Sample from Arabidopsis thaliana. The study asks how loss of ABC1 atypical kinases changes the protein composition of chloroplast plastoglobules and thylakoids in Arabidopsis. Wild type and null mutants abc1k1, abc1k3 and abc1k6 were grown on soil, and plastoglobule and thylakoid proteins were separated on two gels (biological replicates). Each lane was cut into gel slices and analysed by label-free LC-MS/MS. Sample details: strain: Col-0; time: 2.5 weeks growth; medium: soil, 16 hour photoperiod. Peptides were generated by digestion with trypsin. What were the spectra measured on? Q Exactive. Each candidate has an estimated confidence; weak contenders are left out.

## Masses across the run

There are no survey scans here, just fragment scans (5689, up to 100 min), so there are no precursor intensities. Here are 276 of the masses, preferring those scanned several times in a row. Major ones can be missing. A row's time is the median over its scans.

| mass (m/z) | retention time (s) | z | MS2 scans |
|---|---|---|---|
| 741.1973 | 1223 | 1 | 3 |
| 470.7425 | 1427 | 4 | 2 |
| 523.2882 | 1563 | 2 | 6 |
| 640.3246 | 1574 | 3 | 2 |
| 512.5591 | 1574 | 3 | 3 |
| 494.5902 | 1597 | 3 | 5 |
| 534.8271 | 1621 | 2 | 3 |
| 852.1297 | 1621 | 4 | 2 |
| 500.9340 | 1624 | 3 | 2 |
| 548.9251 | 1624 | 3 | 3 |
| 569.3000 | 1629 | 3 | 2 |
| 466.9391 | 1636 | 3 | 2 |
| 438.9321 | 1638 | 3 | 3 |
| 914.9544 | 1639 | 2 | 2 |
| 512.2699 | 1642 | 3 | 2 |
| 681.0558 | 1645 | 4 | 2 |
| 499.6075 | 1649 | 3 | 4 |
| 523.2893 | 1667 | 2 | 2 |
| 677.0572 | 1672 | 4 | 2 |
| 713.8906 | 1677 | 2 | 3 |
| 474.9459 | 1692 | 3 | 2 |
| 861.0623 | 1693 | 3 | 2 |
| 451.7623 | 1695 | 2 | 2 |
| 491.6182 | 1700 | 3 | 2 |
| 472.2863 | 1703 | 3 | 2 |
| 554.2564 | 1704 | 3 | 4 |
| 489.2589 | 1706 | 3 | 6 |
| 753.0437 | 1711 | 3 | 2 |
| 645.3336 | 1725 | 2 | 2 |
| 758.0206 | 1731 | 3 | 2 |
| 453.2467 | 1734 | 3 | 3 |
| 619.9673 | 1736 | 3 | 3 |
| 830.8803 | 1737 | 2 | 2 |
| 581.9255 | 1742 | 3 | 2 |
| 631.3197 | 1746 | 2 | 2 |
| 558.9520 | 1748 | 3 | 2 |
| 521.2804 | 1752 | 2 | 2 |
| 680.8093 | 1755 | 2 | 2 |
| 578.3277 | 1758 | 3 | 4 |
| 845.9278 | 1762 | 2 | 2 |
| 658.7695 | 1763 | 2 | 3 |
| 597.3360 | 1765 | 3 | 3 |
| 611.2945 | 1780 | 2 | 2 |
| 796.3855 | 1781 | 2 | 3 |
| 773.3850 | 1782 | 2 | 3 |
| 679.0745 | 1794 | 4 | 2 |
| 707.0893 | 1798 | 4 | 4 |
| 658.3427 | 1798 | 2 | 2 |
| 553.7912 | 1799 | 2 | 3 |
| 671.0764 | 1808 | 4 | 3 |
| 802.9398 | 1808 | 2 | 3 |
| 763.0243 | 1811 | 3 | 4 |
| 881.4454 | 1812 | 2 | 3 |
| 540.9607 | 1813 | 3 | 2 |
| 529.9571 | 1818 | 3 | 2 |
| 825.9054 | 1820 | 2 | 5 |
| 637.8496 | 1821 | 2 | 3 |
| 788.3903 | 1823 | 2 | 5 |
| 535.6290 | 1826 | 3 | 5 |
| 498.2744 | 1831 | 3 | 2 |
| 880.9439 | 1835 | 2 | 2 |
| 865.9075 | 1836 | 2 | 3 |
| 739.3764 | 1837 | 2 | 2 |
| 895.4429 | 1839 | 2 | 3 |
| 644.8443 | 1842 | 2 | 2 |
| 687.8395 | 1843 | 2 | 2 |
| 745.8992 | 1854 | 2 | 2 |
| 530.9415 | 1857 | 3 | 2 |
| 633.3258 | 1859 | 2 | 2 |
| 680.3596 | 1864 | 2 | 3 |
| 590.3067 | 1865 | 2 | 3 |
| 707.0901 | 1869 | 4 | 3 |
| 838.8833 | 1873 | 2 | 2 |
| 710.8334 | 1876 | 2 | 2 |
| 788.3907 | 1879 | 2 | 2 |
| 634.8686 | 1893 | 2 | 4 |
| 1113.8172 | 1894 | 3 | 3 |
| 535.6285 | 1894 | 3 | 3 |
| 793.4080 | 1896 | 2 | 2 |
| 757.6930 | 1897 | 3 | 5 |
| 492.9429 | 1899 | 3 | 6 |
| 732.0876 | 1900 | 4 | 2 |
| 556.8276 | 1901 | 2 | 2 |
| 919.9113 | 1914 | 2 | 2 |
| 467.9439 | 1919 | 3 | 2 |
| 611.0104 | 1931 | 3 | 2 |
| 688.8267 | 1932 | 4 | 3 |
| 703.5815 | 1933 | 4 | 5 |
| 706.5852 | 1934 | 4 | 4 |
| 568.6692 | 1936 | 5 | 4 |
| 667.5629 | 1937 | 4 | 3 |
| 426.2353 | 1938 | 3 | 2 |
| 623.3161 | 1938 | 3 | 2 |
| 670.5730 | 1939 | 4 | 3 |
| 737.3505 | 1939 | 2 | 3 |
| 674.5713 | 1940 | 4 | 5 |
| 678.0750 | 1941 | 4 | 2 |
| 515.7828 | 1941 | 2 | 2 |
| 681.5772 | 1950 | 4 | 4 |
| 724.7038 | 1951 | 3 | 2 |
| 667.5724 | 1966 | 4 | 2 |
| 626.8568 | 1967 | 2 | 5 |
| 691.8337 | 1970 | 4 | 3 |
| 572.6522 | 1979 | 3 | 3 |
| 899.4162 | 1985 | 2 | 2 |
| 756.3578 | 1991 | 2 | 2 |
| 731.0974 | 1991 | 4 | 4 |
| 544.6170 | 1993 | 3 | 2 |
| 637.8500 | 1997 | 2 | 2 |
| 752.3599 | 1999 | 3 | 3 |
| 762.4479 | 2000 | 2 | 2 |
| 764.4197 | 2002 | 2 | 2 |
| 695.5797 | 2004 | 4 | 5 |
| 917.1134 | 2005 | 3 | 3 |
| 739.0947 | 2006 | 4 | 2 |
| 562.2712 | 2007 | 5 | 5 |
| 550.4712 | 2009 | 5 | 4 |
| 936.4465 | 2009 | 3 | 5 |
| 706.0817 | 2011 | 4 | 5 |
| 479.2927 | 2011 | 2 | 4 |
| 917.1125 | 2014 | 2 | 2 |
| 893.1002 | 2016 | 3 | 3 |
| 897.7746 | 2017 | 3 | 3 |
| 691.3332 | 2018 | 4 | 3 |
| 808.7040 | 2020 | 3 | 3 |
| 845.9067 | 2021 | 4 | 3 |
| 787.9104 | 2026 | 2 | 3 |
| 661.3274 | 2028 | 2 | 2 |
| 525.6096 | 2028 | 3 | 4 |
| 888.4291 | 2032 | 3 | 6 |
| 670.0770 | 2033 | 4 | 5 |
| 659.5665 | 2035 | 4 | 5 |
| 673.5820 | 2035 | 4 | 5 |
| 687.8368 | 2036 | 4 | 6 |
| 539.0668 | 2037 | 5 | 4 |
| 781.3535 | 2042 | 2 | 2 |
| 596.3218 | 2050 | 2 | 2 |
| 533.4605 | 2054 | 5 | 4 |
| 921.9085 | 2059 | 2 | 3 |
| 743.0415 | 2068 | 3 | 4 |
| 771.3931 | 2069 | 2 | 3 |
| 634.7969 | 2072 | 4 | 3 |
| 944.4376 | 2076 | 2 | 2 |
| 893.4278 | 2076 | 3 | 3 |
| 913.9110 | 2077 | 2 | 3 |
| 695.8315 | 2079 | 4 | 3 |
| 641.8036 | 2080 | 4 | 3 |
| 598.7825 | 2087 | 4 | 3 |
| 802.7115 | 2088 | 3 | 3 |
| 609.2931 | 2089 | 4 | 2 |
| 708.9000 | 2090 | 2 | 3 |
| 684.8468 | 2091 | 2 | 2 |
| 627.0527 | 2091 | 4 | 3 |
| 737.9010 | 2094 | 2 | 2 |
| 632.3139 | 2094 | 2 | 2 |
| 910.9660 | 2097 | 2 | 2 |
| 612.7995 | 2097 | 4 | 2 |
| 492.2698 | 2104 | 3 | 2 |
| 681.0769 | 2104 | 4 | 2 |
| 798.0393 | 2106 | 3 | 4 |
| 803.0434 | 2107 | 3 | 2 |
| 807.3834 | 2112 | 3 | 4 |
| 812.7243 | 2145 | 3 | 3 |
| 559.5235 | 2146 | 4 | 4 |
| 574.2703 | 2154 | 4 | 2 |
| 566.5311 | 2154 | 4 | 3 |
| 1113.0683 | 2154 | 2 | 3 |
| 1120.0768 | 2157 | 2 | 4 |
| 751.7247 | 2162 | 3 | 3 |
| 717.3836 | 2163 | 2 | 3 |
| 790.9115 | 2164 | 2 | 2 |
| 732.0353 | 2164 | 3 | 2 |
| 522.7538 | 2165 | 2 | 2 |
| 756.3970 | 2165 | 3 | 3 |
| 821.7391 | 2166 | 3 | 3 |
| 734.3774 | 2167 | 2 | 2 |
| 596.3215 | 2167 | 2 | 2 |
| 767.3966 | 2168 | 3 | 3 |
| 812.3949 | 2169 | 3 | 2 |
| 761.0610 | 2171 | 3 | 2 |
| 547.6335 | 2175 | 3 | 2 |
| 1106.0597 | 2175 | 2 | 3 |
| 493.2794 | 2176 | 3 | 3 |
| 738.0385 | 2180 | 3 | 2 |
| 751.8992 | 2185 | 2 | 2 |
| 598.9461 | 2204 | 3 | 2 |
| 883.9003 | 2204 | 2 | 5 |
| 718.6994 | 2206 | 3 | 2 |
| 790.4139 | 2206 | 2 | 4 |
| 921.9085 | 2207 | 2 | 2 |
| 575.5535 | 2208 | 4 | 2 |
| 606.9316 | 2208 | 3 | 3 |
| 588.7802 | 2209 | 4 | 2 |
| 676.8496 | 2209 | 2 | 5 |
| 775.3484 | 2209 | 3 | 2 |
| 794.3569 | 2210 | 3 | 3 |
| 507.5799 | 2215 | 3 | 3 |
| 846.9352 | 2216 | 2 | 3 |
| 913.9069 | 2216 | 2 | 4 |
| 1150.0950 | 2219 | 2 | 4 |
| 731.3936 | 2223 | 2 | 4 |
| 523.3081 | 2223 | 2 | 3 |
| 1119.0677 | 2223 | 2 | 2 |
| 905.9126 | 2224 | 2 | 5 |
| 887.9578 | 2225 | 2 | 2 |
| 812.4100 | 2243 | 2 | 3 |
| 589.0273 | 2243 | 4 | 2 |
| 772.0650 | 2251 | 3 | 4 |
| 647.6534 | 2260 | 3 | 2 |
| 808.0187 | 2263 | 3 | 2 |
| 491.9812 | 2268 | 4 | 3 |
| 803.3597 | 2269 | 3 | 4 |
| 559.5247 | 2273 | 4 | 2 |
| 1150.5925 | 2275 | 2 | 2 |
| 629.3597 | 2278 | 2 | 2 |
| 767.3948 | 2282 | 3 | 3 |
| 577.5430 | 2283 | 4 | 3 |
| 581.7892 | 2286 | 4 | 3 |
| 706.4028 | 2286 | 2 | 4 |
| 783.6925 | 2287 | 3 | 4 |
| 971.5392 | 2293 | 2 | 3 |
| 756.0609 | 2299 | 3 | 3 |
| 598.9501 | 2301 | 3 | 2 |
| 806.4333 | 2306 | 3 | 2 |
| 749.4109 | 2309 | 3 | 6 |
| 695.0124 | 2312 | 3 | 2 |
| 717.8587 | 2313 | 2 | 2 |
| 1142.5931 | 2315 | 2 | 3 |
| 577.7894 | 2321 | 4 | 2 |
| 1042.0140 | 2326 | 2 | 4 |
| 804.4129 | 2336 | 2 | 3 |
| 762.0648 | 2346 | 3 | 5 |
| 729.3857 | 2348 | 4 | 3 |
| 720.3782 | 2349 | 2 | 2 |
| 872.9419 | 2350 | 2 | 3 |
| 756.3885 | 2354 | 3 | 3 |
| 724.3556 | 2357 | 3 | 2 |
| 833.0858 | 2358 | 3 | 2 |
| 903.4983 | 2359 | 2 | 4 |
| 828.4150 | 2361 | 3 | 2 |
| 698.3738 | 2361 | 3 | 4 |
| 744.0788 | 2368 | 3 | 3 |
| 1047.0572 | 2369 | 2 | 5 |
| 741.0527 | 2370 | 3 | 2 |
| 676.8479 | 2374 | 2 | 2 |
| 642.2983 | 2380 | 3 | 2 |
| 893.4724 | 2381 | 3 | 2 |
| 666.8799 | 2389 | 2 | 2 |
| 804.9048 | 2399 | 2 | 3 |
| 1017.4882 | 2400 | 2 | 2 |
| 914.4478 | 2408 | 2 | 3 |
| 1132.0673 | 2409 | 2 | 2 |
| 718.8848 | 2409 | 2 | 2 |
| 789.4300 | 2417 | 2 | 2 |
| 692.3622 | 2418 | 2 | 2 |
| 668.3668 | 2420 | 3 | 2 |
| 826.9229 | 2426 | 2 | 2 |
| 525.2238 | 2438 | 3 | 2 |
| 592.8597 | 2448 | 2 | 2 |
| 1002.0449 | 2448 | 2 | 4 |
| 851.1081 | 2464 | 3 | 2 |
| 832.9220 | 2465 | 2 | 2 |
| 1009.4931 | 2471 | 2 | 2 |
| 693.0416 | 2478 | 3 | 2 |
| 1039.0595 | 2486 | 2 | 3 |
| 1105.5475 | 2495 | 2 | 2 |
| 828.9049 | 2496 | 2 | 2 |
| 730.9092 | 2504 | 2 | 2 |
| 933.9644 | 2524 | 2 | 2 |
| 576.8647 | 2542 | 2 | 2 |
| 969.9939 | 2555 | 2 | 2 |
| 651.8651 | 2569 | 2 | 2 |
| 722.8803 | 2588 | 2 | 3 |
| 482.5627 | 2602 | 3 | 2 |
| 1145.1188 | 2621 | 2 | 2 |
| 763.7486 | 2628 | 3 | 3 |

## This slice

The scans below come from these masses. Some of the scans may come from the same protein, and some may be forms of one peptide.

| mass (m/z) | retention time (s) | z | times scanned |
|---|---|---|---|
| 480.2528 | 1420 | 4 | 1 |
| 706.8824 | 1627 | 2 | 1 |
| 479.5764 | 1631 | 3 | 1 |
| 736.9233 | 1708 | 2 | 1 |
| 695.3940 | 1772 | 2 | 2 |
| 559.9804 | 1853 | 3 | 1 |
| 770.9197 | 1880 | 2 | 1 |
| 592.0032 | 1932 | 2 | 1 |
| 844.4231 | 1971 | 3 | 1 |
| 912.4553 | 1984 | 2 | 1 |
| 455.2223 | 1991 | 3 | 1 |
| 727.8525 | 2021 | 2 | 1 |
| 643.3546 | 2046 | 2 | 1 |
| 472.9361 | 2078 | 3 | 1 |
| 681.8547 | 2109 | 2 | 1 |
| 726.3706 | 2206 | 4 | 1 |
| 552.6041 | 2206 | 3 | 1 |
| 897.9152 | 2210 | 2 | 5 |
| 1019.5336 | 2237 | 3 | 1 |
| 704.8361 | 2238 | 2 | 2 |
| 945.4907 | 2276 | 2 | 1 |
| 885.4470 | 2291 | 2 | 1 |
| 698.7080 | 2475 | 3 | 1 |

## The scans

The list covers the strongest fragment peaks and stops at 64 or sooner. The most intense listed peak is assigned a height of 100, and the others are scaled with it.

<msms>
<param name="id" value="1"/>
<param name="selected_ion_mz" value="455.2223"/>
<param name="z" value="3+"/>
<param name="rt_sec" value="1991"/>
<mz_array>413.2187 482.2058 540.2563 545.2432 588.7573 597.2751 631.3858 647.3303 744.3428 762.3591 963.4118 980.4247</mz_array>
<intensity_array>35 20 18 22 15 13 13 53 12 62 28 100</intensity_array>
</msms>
Candidates, best first:
1. GLNVW(diox)DSFTHR	high
From: Myrosinase 1 (TGG1, P37702)
Matched peaks:
482.2058 y7-NH3^2+
540.2563 y8^2+
588.7573 y9-NH3^2+
597.2751 y9^2+
647.3303 y5
744.3428 y6-H2O
762.3591 y6
963.4118 y7-NH3
980.4247 y7

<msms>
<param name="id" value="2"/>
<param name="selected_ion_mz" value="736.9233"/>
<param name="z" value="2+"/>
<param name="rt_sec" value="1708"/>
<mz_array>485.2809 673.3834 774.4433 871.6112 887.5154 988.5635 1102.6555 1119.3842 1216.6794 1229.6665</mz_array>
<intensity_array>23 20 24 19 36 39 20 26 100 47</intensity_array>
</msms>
Candidates, best first:
1. KQDITITGASTLPK	high
From: Heat shock 70 kDa protein 6, chloroplastic (HSP70-6, Q9STW6) (or a close relative)
Matched peaks:
673.3834 y7
774.4433 y8
887.5154 y9
988.5635 y10
1216.6794 y12
1229.6665 b12

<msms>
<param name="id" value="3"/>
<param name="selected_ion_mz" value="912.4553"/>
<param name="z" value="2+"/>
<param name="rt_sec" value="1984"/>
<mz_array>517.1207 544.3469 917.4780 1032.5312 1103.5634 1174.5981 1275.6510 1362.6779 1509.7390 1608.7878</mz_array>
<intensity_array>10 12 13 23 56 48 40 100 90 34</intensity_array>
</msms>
Candidates, best first:
1. SQVFSTAADNQMQVGIK	very high
From: Heat shock 70 kDa protein 9, mitochondrial (HSP70-9, Q8GUM2)
Matched peaks:
544.3469 y5
917.4780 y8
1032.5312 y9
1103.5634 y10
1174.5981 y11
1275.6510 y12
1362.6779 y13
1509.7390 y14
1608.7878 y15

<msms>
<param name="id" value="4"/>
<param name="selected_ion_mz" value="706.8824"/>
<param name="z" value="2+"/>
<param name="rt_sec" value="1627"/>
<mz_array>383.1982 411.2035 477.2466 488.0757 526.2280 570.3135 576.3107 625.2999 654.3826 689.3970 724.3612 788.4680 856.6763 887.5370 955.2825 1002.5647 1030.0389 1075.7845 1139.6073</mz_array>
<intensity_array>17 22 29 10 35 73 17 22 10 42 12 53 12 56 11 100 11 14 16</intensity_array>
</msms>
Candidates, best first:
1. SSVHDVVLVGGSTR	very high
From: Heat shock 70 kDa protein 4 (HSP70-4, Q9LHA8) (or a close relative)
Matched peaks:
411.2035 b4
477.2466 y5
526.2280 b5
570.3135 y11^2+
576.3107 y6
625.2999 b6
689.3970 y7
724.3612 b7
788.4680 y8
887.5370 y9
1002.5647 y10
1139.6073 y11

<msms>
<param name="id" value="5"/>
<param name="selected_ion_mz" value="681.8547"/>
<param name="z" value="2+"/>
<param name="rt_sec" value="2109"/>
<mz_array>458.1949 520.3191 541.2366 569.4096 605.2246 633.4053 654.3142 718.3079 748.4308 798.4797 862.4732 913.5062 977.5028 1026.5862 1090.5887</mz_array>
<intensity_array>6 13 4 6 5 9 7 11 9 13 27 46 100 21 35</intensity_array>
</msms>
Candidates, best first:
1. GNTLDNDIM(ox)LIK	very high
From: Trypsin (P00761, Sus scrofa), a common contaminant
Matched peaks:
520.3191 y4
569.4096 y5-CH4SO
633.4053 y5
748.4308 y6
798.4797 y7-CH4SO
862.4732 y7
913.5062 y8-CH4SO
977.5028 y8
1026.5862 y9-CH4SO
1090.5887 y9

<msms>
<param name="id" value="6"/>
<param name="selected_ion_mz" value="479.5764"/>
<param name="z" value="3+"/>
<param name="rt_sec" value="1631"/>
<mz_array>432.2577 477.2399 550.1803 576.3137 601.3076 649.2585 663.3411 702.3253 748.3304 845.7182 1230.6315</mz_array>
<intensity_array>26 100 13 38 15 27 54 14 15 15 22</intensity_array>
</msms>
Candidates, best first:
1. SSVHDVVLVGGSTR plus an aluminium ion in place of three protons (+23.958 Da), site not determined	low
From: Heat shock 70 kDa protein 4 (HSP70-4, Q9LHA8) (or a close relative), if the peptide is right
Matched peaks:
477.2399 y5
550.1803 b5
576.3137 y6
649.2585 b6
748.3304 b7

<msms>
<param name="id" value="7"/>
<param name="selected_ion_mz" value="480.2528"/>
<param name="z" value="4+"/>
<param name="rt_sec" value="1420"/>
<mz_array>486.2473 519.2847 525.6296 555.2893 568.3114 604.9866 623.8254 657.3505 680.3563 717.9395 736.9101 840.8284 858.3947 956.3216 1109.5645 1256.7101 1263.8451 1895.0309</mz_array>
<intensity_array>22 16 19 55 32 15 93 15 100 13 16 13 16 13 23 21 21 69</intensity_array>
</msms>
Candidates, best first:
1. SEGATILHGGSRPEHLEK	low
From: Aminoaldehyde dehydrogenase ALDH10A8, chloroplastic (ALDH10A8, Q9S795), if the peptide is right
Matched peaks:
555.2893 y10^2+
623.8254 y11^2+
680.3563 y12^2+
736.9101 y13^2+
1109.5645 y10

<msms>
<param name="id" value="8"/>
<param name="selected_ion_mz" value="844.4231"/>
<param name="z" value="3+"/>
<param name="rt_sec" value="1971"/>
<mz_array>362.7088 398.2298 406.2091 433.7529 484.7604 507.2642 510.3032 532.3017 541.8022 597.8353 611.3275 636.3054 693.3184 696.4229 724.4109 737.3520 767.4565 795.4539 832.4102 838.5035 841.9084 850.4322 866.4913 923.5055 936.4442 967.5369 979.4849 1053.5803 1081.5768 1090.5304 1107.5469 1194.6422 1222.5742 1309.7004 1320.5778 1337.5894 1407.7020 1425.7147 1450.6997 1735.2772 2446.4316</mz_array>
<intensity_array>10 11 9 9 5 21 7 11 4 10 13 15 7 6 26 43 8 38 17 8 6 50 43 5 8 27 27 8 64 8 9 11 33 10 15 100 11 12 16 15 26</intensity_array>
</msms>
Candidates, best first:
1. GRPAQTLAATNLDDQELTETMQK	very high
From: 5'-nucleotidase domain-containing protein 4 (AN1_LOCUS25143, A0A654G9M2)
Matched peaks:
362.7088 b7^2+
398.2298 b8^2+
406.2091 y3
433.7529 b9^2+
507.2642 y4
597.8353 b12^2+
611.3275 b6
636.3054 y5
696.4229 a7
724.4109 b7
737.3520 y6
767.4565 a8
795.4539 b8
832.4102 y7-H2O
850.4322 y7
866.4913 b9
967.5369 b10
979.4849 y8
1053.5803 a11
1081.5768 b11
1090.5304 y9-NH3
1107.5469 y9
1194.6422 b12
1222.5742 y10
1309.7004 b13
1320.5778 y11-NH3
1337.5894 y11
1407.7020 b14-NH3
1450.6997 y12

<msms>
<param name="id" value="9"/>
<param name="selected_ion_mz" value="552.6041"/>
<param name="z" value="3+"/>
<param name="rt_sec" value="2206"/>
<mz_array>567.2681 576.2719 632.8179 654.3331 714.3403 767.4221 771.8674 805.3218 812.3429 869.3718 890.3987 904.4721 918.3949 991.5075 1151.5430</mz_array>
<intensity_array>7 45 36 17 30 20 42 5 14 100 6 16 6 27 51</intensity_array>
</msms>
Candidates, best first:
1. IDYLC(cam)SHLC(cam)FLSK	very high
From: Myrosinase 1 (TGG1, P37702)
Matched peaks:
567.2681 y9-H2O^2+
576.2719 y9^2+
632.8179 y10^2+
654.3331 y5
714.3403 y11^2+
767.4221 y6
771.8674 y12^2+
904.4721 y7
991.5075 y8
1151.5430 y9

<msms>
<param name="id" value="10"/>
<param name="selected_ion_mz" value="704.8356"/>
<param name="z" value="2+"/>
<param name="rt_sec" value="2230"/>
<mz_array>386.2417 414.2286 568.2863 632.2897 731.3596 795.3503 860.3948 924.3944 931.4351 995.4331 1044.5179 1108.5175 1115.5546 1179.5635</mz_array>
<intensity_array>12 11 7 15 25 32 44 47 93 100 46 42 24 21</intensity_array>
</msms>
Candidates, best first:
1. TGAALAEYFM(ox)YR	very high
From: ATP synthase subunit alpha, chloroplastic (atpA, P56757)
Matched peaks:
568.2863 y4-CH4SO
632.2897 y4
795.3503 y5
860.3948 y6-CH4SO
924.3944 y6
931.4351 y7-CH4SO
995.4331 y7
1044.5179 y8-CH4SO
1108.5175 y8
1115.5546 y9-CH4SO
1179.5635 y9

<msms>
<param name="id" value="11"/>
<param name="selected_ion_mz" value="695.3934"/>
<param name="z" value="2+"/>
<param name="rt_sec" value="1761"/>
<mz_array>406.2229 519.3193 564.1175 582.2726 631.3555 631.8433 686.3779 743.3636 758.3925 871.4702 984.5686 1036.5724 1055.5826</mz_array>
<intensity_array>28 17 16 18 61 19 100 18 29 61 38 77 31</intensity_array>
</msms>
Candidates, best first:
1. KPQFQEIIASTK	very high
From: ATP synthase subunit alpha, chloroplastic (atpA, P56757)
Matched peaks:
406.2229 y4
519.3193 y5
631.3555 y11^2+
686.3779 prec-H2O^2+
758.3925 b6
871.4702 b7
984.5686 b8
1036.5724 y9
1055.5826 b9

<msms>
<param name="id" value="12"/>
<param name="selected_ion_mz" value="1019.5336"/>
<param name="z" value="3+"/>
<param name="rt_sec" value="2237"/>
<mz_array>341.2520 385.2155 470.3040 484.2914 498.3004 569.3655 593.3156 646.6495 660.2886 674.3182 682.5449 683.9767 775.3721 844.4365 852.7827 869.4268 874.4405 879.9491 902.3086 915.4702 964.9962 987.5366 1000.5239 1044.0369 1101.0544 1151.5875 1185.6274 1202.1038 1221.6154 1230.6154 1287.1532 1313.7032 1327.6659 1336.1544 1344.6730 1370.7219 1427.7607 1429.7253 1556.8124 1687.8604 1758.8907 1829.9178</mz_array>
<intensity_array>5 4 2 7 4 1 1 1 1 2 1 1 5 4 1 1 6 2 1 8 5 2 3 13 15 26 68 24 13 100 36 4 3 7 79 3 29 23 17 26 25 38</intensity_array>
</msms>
Candidates, best first:
1. VVGIDLGTTNSAVAAMEGGKPTIVTNAEGQR	very high
From: Heat shock 70 kDa protein 6, chloroplastic (HSP70-6, Q9STW6) (or a close relative)
Matched peaks:
593.3156 y11^2+
674.3182 y6
775.3721 y7
844.4365 y16^2+
874.4405 y8
879.9491 y17^2+
915.4702 y18^2+
964.9962 y19^2+
987.5366 y9
1000.5239 y20^2+
1044.0369 y21^2+
1101.0544 y22^2+
1151.5875 y23^2+
1185.6274 y11
1202.1038 y24^2+
1221.6154 y25-H2O^2+
1230.6154 y25^2+
1287.1532 y26^2+
1313.7032 y12
1336.1544 y27-NH3^2+
1344.6730 y27^2+
1370.7219 y13
1427.7607 y14
1429.7253 y29^2+
1556.8124 y15
1687.8604 y16
1758.8907 y17
1829.9178 y18

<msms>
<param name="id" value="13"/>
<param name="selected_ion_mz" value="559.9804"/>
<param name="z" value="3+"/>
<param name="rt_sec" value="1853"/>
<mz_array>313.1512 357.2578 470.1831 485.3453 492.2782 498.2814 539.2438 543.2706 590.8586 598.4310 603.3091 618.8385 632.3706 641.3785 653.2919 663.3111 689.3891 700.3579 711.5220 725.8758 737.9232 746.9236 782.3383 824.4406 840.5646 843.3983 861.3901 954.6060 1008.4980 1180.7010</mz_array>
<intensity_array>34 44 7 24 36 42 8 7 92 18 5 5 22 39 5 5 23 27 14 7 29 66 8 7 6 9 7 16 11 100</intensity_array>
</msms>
Candidates, best first:
1. ANPNTPENELLKPLK	very high
From: Selenoprotein O (AXX17_At5g12450, A0A178U9F5)
Matched peaks:
313.1512 int. PNT
357.2578 y3
485.3453 y4
590.8586 y10^2+
598.4310 y5
632.3706 y11-H2O^2+
641.3785 y11^2+
653.2919 int. PNTPEN
689.3891 y12-H2O^2+
711.5220 y6
737.9232 y13-H2O^2+
746.9236 y13^2+
840.5646 y7
954.6060 y8
1180.7010 y10

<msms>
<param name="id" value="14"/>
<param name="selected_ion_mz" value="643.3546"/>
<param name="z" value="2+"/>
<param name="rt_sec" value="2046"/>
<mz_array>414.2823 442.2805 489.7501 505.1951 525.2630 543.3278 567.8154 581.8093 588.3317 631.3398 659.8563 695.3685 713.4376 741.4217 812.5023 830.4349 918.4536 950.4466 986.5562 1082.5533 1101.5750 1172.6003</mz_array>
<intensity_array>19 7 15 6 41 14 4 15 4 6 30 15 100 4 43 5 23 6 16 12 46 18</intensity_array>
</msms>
Candidates, best first:
1. LADC(pam)VGLTLGPR	high
From: Chaperonin 60 subunit alpha 1, chloroplastic (CPN60A1, P21238)
Matched peaks:
442.2805 y4
543.3278 y5
713.4376 y7
812.5023 y8
986.5562 y9
1101.5750 y10
1172.6003 y11

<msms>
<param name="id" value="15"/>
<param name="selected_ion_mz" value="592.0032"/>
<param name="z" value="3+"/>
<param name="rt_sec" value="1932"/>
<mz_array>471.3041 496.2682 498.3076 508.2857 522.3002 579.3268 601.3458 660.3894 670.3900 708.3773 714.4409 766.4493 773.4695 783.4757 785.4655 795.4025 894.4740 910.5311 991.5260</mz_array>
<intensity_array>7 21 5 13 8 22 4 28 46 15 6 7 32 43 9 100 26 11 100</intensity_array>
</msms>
Candidates, best first:
1. ATGKIAQIPVSEAYLGR	high
From: ATP synthase subunit alpha, chloroplastic (atpA, P56757)
Matched peaks:
496.2682 y9^2+
508.2857 y4
579.3268 y5
670.3900 b7
708.3773 y6
766.4493 b8-NH3
783.4757 b8
795.4025 y7
894.4740 y8
991.5260 y9

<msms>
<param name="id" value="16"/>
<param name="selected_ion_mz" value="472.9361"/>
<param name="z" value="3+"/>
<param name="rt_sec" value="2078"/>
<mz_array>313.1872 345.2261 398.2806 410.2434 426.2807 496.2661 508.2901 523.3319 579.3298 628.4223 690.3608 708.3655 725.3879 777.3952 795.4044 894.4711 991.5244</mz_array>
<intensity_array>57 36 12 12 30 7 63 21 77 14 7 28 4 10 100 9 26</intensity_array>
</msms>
Compared with scan 15, the neutral mass is about 357.20 Da lighter. Shared peaks include that scan's y4, y5, y6, y7, y8, y9 and y9^2+. Shifted by that mass: that scan's b7 to 313.1872 (b3 here).
Candidates, best first:
1. IAQIPVSEAYLGR	very high
From: ATP synthase subunit alpha, chloroplastic (atpA, P56757)
Matched peaks:
313.1872 b3
345.2261 y3
410.2434 int. AQIP
496.2661 y9^2+
508.2901 y4
579.3298 y5
690.3608 y6-H2O
708.3655 y6
777.3952 y7-H2O
795.4044 y7
894.4711 y8
991.5244 y9

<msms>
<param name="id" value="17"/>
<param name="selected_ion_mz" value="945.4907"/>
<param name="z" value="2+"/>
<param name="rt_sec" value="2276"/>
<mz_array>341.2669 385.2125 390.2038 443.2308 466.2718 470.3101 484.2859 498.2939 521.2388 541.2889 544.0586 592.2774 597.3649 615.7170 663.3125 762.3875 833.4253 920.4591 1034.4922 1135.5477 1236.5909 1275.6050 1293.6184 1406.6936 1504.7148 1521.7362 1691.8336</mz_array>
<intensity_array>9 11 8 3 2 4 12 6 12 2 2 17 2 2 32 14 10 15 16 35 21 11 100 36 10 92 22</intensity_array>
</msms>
Compared with scan 12, the neutral mass is about 1166.61 Da lighter. Moved by the same mass: that scan's y15 to 390.2038 (y4 here), y16 to 521.2388 (y5 here), y17 to 592.2774 (y6 here), y18 to 663.3125 (y7 here).
Candidates, best first:
1. VVGIDLGTTNSAVAAMEGGK	very high
From: Heat shock 70 kDa protein 6, chloroplastic (HSP70-6, Q9STW6) (or a close relative)
Matched peaks:
385.2125 int. VGID
390.2038 y4
466.2718 b5-H2O
484.2859 b5
521.2388 y5
592.2774 y6
597.3649 b6
663.3125 y7
762.3875 y8
833.4253 y9
920.4591 y10
1034.4922 y11
1135.5477 y12
1236.5909 y13
1275.6050 y14-H2O
1293.6184 y14
1406.6936 y15
1504.7148 y16-NH3
1521.7362 y16
1691.8336 y18

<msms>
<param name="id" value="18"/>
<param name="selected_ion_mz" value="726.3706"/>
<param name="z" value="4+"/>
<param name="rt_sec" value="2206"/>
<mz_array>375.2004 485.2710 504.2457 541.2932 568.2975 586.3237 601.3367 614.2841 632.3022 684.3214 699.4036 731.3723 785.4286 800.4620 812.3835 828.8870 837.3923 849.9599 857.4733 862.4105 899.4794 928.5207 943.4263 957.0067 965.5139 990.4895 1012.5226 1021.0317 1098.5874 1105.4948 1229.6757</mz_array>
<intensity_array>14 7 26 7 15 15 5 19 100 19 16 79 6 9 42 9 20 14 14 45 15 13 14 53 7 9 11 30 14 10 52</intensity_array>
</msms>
Candidates, best first:
1. KQDITITGASTLPKDEVDQMVQEAER	very high
From: Heat shock 70 kDa protein 6, chloroplastic (HSP70-6, Q9STW6)
Matched peaks:
375.2004 y3
485.2710 b4
504.2457 y4
586.3237 b5
614.2841 y5-H2O
632.3022 y5
684.3214 int. PKDEVD
699.4036 b6
731.3723 y6
785.4286 b15^2+
800.4620 b7
828.8870 y14-NH3^2+
837.3923 y14^2+
849.9599 b16^2+
857.4733 b8
862.4105 y7
899.4794 b17^2+
928.5207 b9
957.0067 b18^2+
1012.5226 b19-NH3^2+
1021.0317 b19^2+
1098.5874 b11-H2O
1105.4948 y9
1229.6757 b12

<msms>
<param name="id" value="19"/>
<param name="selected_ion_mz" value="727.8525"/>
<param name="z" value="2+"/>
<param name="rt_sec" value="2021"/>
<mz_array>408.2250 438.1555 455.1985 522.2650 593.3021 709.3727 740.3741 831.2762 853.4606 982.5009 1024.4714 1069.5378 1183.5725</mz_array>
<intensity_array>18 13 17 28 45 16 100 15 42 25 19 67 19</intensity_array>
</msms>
Candidates, best first:
1. EAANSELFANNFK	very high
From: Protein ACTIVITY OF BC1 COMPLEX KINASE 8, chloroplastic (ABC1K8, Q93Y08)
Matched peaks:
408.2250 y3
522.2650 y4
593.3021 y5
740.3741 y6
853.4606 y7
982.5009 y8
1069.5378 y9
1183.5725 y10

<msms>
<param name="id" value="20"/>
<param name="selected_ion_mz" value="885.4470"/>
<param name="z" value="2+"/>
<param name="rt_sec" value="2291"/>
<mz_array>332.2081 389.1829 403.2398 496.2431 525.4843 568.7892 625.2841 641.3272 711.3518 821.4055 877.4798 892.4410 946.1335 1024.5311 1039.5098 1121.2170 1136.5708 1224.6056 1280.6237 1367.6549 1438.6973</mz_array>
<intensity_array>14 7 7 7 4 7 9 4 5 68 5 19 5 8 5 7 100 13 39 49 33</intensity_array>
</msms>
Candidates, best first:
1. AIFASGSPFAPVEYEGK	very high
From: NADP-dependent malic enzyme 4, chloroplastic (NADP-ME4, Q9CA83)
Matched peaks:
389.1829 int. GSPF
403.2398 b4
496.2431 y4
568.7892 y10^2+
625.2841 y5
821.4055 y7
892.4410 y8
1039.5098 y9
1136.5708 y10
1280.6237 y12
1367.6549 y13
1438.6973 y14

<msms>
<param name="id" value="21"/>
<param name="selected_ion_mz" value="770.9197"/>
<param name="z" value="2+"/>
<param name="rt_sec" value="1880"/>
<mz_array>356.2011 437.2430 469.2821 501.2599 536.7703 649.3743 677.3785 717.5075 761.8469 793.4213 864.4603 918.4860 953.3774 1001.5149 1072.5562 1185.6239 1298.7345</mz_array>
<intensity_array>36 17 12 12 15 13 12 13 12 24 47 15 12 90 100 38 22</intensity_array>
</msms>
Candidates, best first:
1. NQLLAHAAAVDVYR	very high
From: Myrosinase 1 (TGG1, P37702)
Matched peaks:
437.2430 y3
469.2821 b4
501.2599 y9^2+
536.7703 y10^2+
649.3743 a6
677.3785 b6
793.4213 y7
864.4603 y8
1001.5149 y9
1072.5562 y10
1185.6239 y11
1298.7345 y12

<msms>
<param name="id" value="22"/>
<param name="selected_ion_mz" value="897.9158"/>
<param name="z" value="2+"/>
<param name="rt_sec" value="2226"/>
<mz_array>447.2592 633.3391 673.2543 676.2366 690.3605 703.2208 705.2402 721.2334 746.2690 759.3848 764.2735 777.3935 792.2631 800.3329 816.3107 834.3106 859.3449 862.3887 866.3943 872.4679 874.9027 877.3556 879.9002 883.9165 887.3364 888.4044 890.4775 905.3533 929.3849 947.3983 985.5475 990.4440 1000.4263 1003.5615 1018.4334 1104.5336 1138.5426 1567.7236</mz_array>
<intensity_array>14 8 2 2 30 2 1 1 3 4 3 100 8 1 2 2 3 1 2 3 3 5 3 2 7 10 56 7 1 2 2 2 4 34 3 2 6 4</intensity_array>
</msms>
Candidates, best first: no peptide assigned

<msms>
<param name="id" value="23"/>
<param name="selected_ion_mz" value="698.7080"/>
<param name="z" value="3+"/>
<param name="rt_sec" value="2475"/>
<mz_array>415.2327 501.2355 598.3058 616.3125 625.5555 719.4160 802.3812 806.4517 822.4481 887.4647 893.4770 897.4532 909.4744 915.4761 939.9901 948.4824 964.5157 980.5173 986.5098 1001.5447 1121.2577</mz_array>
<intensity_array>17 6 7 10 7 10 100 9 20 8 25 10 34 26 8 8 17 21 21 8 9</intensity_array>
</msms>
Candidates, best first: unassigned

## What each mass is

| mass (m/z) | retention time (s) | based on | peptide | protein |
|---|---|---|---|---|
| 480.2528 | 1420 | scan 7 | SEGATILHGGSRPEHLEK (uncertain) | ALDH10A8, if the peptide is right |
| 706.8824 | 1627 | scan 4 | SSVHDVVLVGGSTR | HSP70-4 (or a close relative) |
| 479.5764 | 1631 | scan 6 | SSVHDVVLVGGSTR + an aluminium ion in place of three protons (+23.958 Da) (site open) (only a guess) | HSP70-4 (or a close relative), if the peptide is right |
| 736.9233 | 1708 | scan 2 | KQDITITGASTLPK | HSP70-6 (or a close relative) |
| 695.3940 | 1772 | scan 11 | KPQFQEIIASTK | atpA |
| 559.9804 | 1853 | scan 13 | ANPNTPENELLKPLK | Selenoprotein O (A0A178U9F5) |
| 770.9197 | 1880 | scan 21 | NQLLAHAAAVDVYR | TGG1 |
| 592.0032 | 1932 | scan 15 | ATGKIAQIPVSEAYLGR | atpA |
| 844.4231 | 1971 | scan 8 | GRPAQTLAATNLDDQELTETMQK | 5'-nucleotidase domain-containing protein 4 (A0A654G9M2) |
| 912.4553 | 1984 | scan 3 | SQVFSTAADNQMQVGIK | HSP70-9 |
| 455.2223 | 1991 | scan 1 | GLNVW(diox)DSFTHR | TGG1 |
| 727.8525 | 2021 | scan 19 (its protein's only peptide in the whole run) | EAANSELFANNFK | ABC1K8 (rests on one peptide) |
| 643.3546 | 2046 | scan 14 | LADC(pam)VGLTLGPR | CPN60A1 |
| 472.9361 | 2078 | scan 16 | IAQIPVSEAYLGR | atpA |
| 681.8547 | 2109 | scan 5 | GNTLDNDIM(ox)LIK | Trypsin (P00761) of Sus scrofa, a contaminant |
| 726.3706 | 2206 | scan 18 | KQDITITGASTLPKDEVDQMVQEAER | HSP70-6 |
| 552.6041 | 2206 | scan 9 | IDYLC(cam)SHLC(cam)FLSK | TGG1 |
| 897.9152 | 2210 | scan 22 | unknown | - |
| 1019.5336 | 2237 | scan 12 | VVGIDLGTTNSAVAAMEGGKPTIVTNAEGQR | HSP70-6 (or a close relative) |
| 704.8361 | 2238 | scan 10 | TGAALAEYFM(ox)YR | atpA |
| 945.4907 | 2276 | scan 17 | VVGIDLGTTNSAVAAMEGGK | HSP70-6 (or a close relative) |
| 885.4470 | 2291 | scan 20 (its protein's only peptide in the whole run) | AIFASGSPFAPVEYEGK | NADP-ME4 (rests on one peptide) |
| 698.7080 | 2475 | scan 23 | unknown | - |

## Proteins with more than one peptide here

- Scans 1, 9 and 21: 3 peptides of Myrosinase 1 (TGG1, P37702). These scans cover residues 65-75, 247-260 and 441-453 of its 541 residues.
- Scans 2, 12, 17 and 18: 4 peptides of Heat shock 70 kDa protein 6, chloroplastic (HSP70-6, Q9STW6). These scans cover residues 80-110 and 567-592 of its 718 residues. 3 of the peptides could also come from a close relative.
- Scans 10, 11, 15 and 16: 4 peptides of ATP synthase subunit alpha, chloroplastic (atpA, P56757). These scans cover residues 91-107, 242-253 and 469-480 of its 507 residues.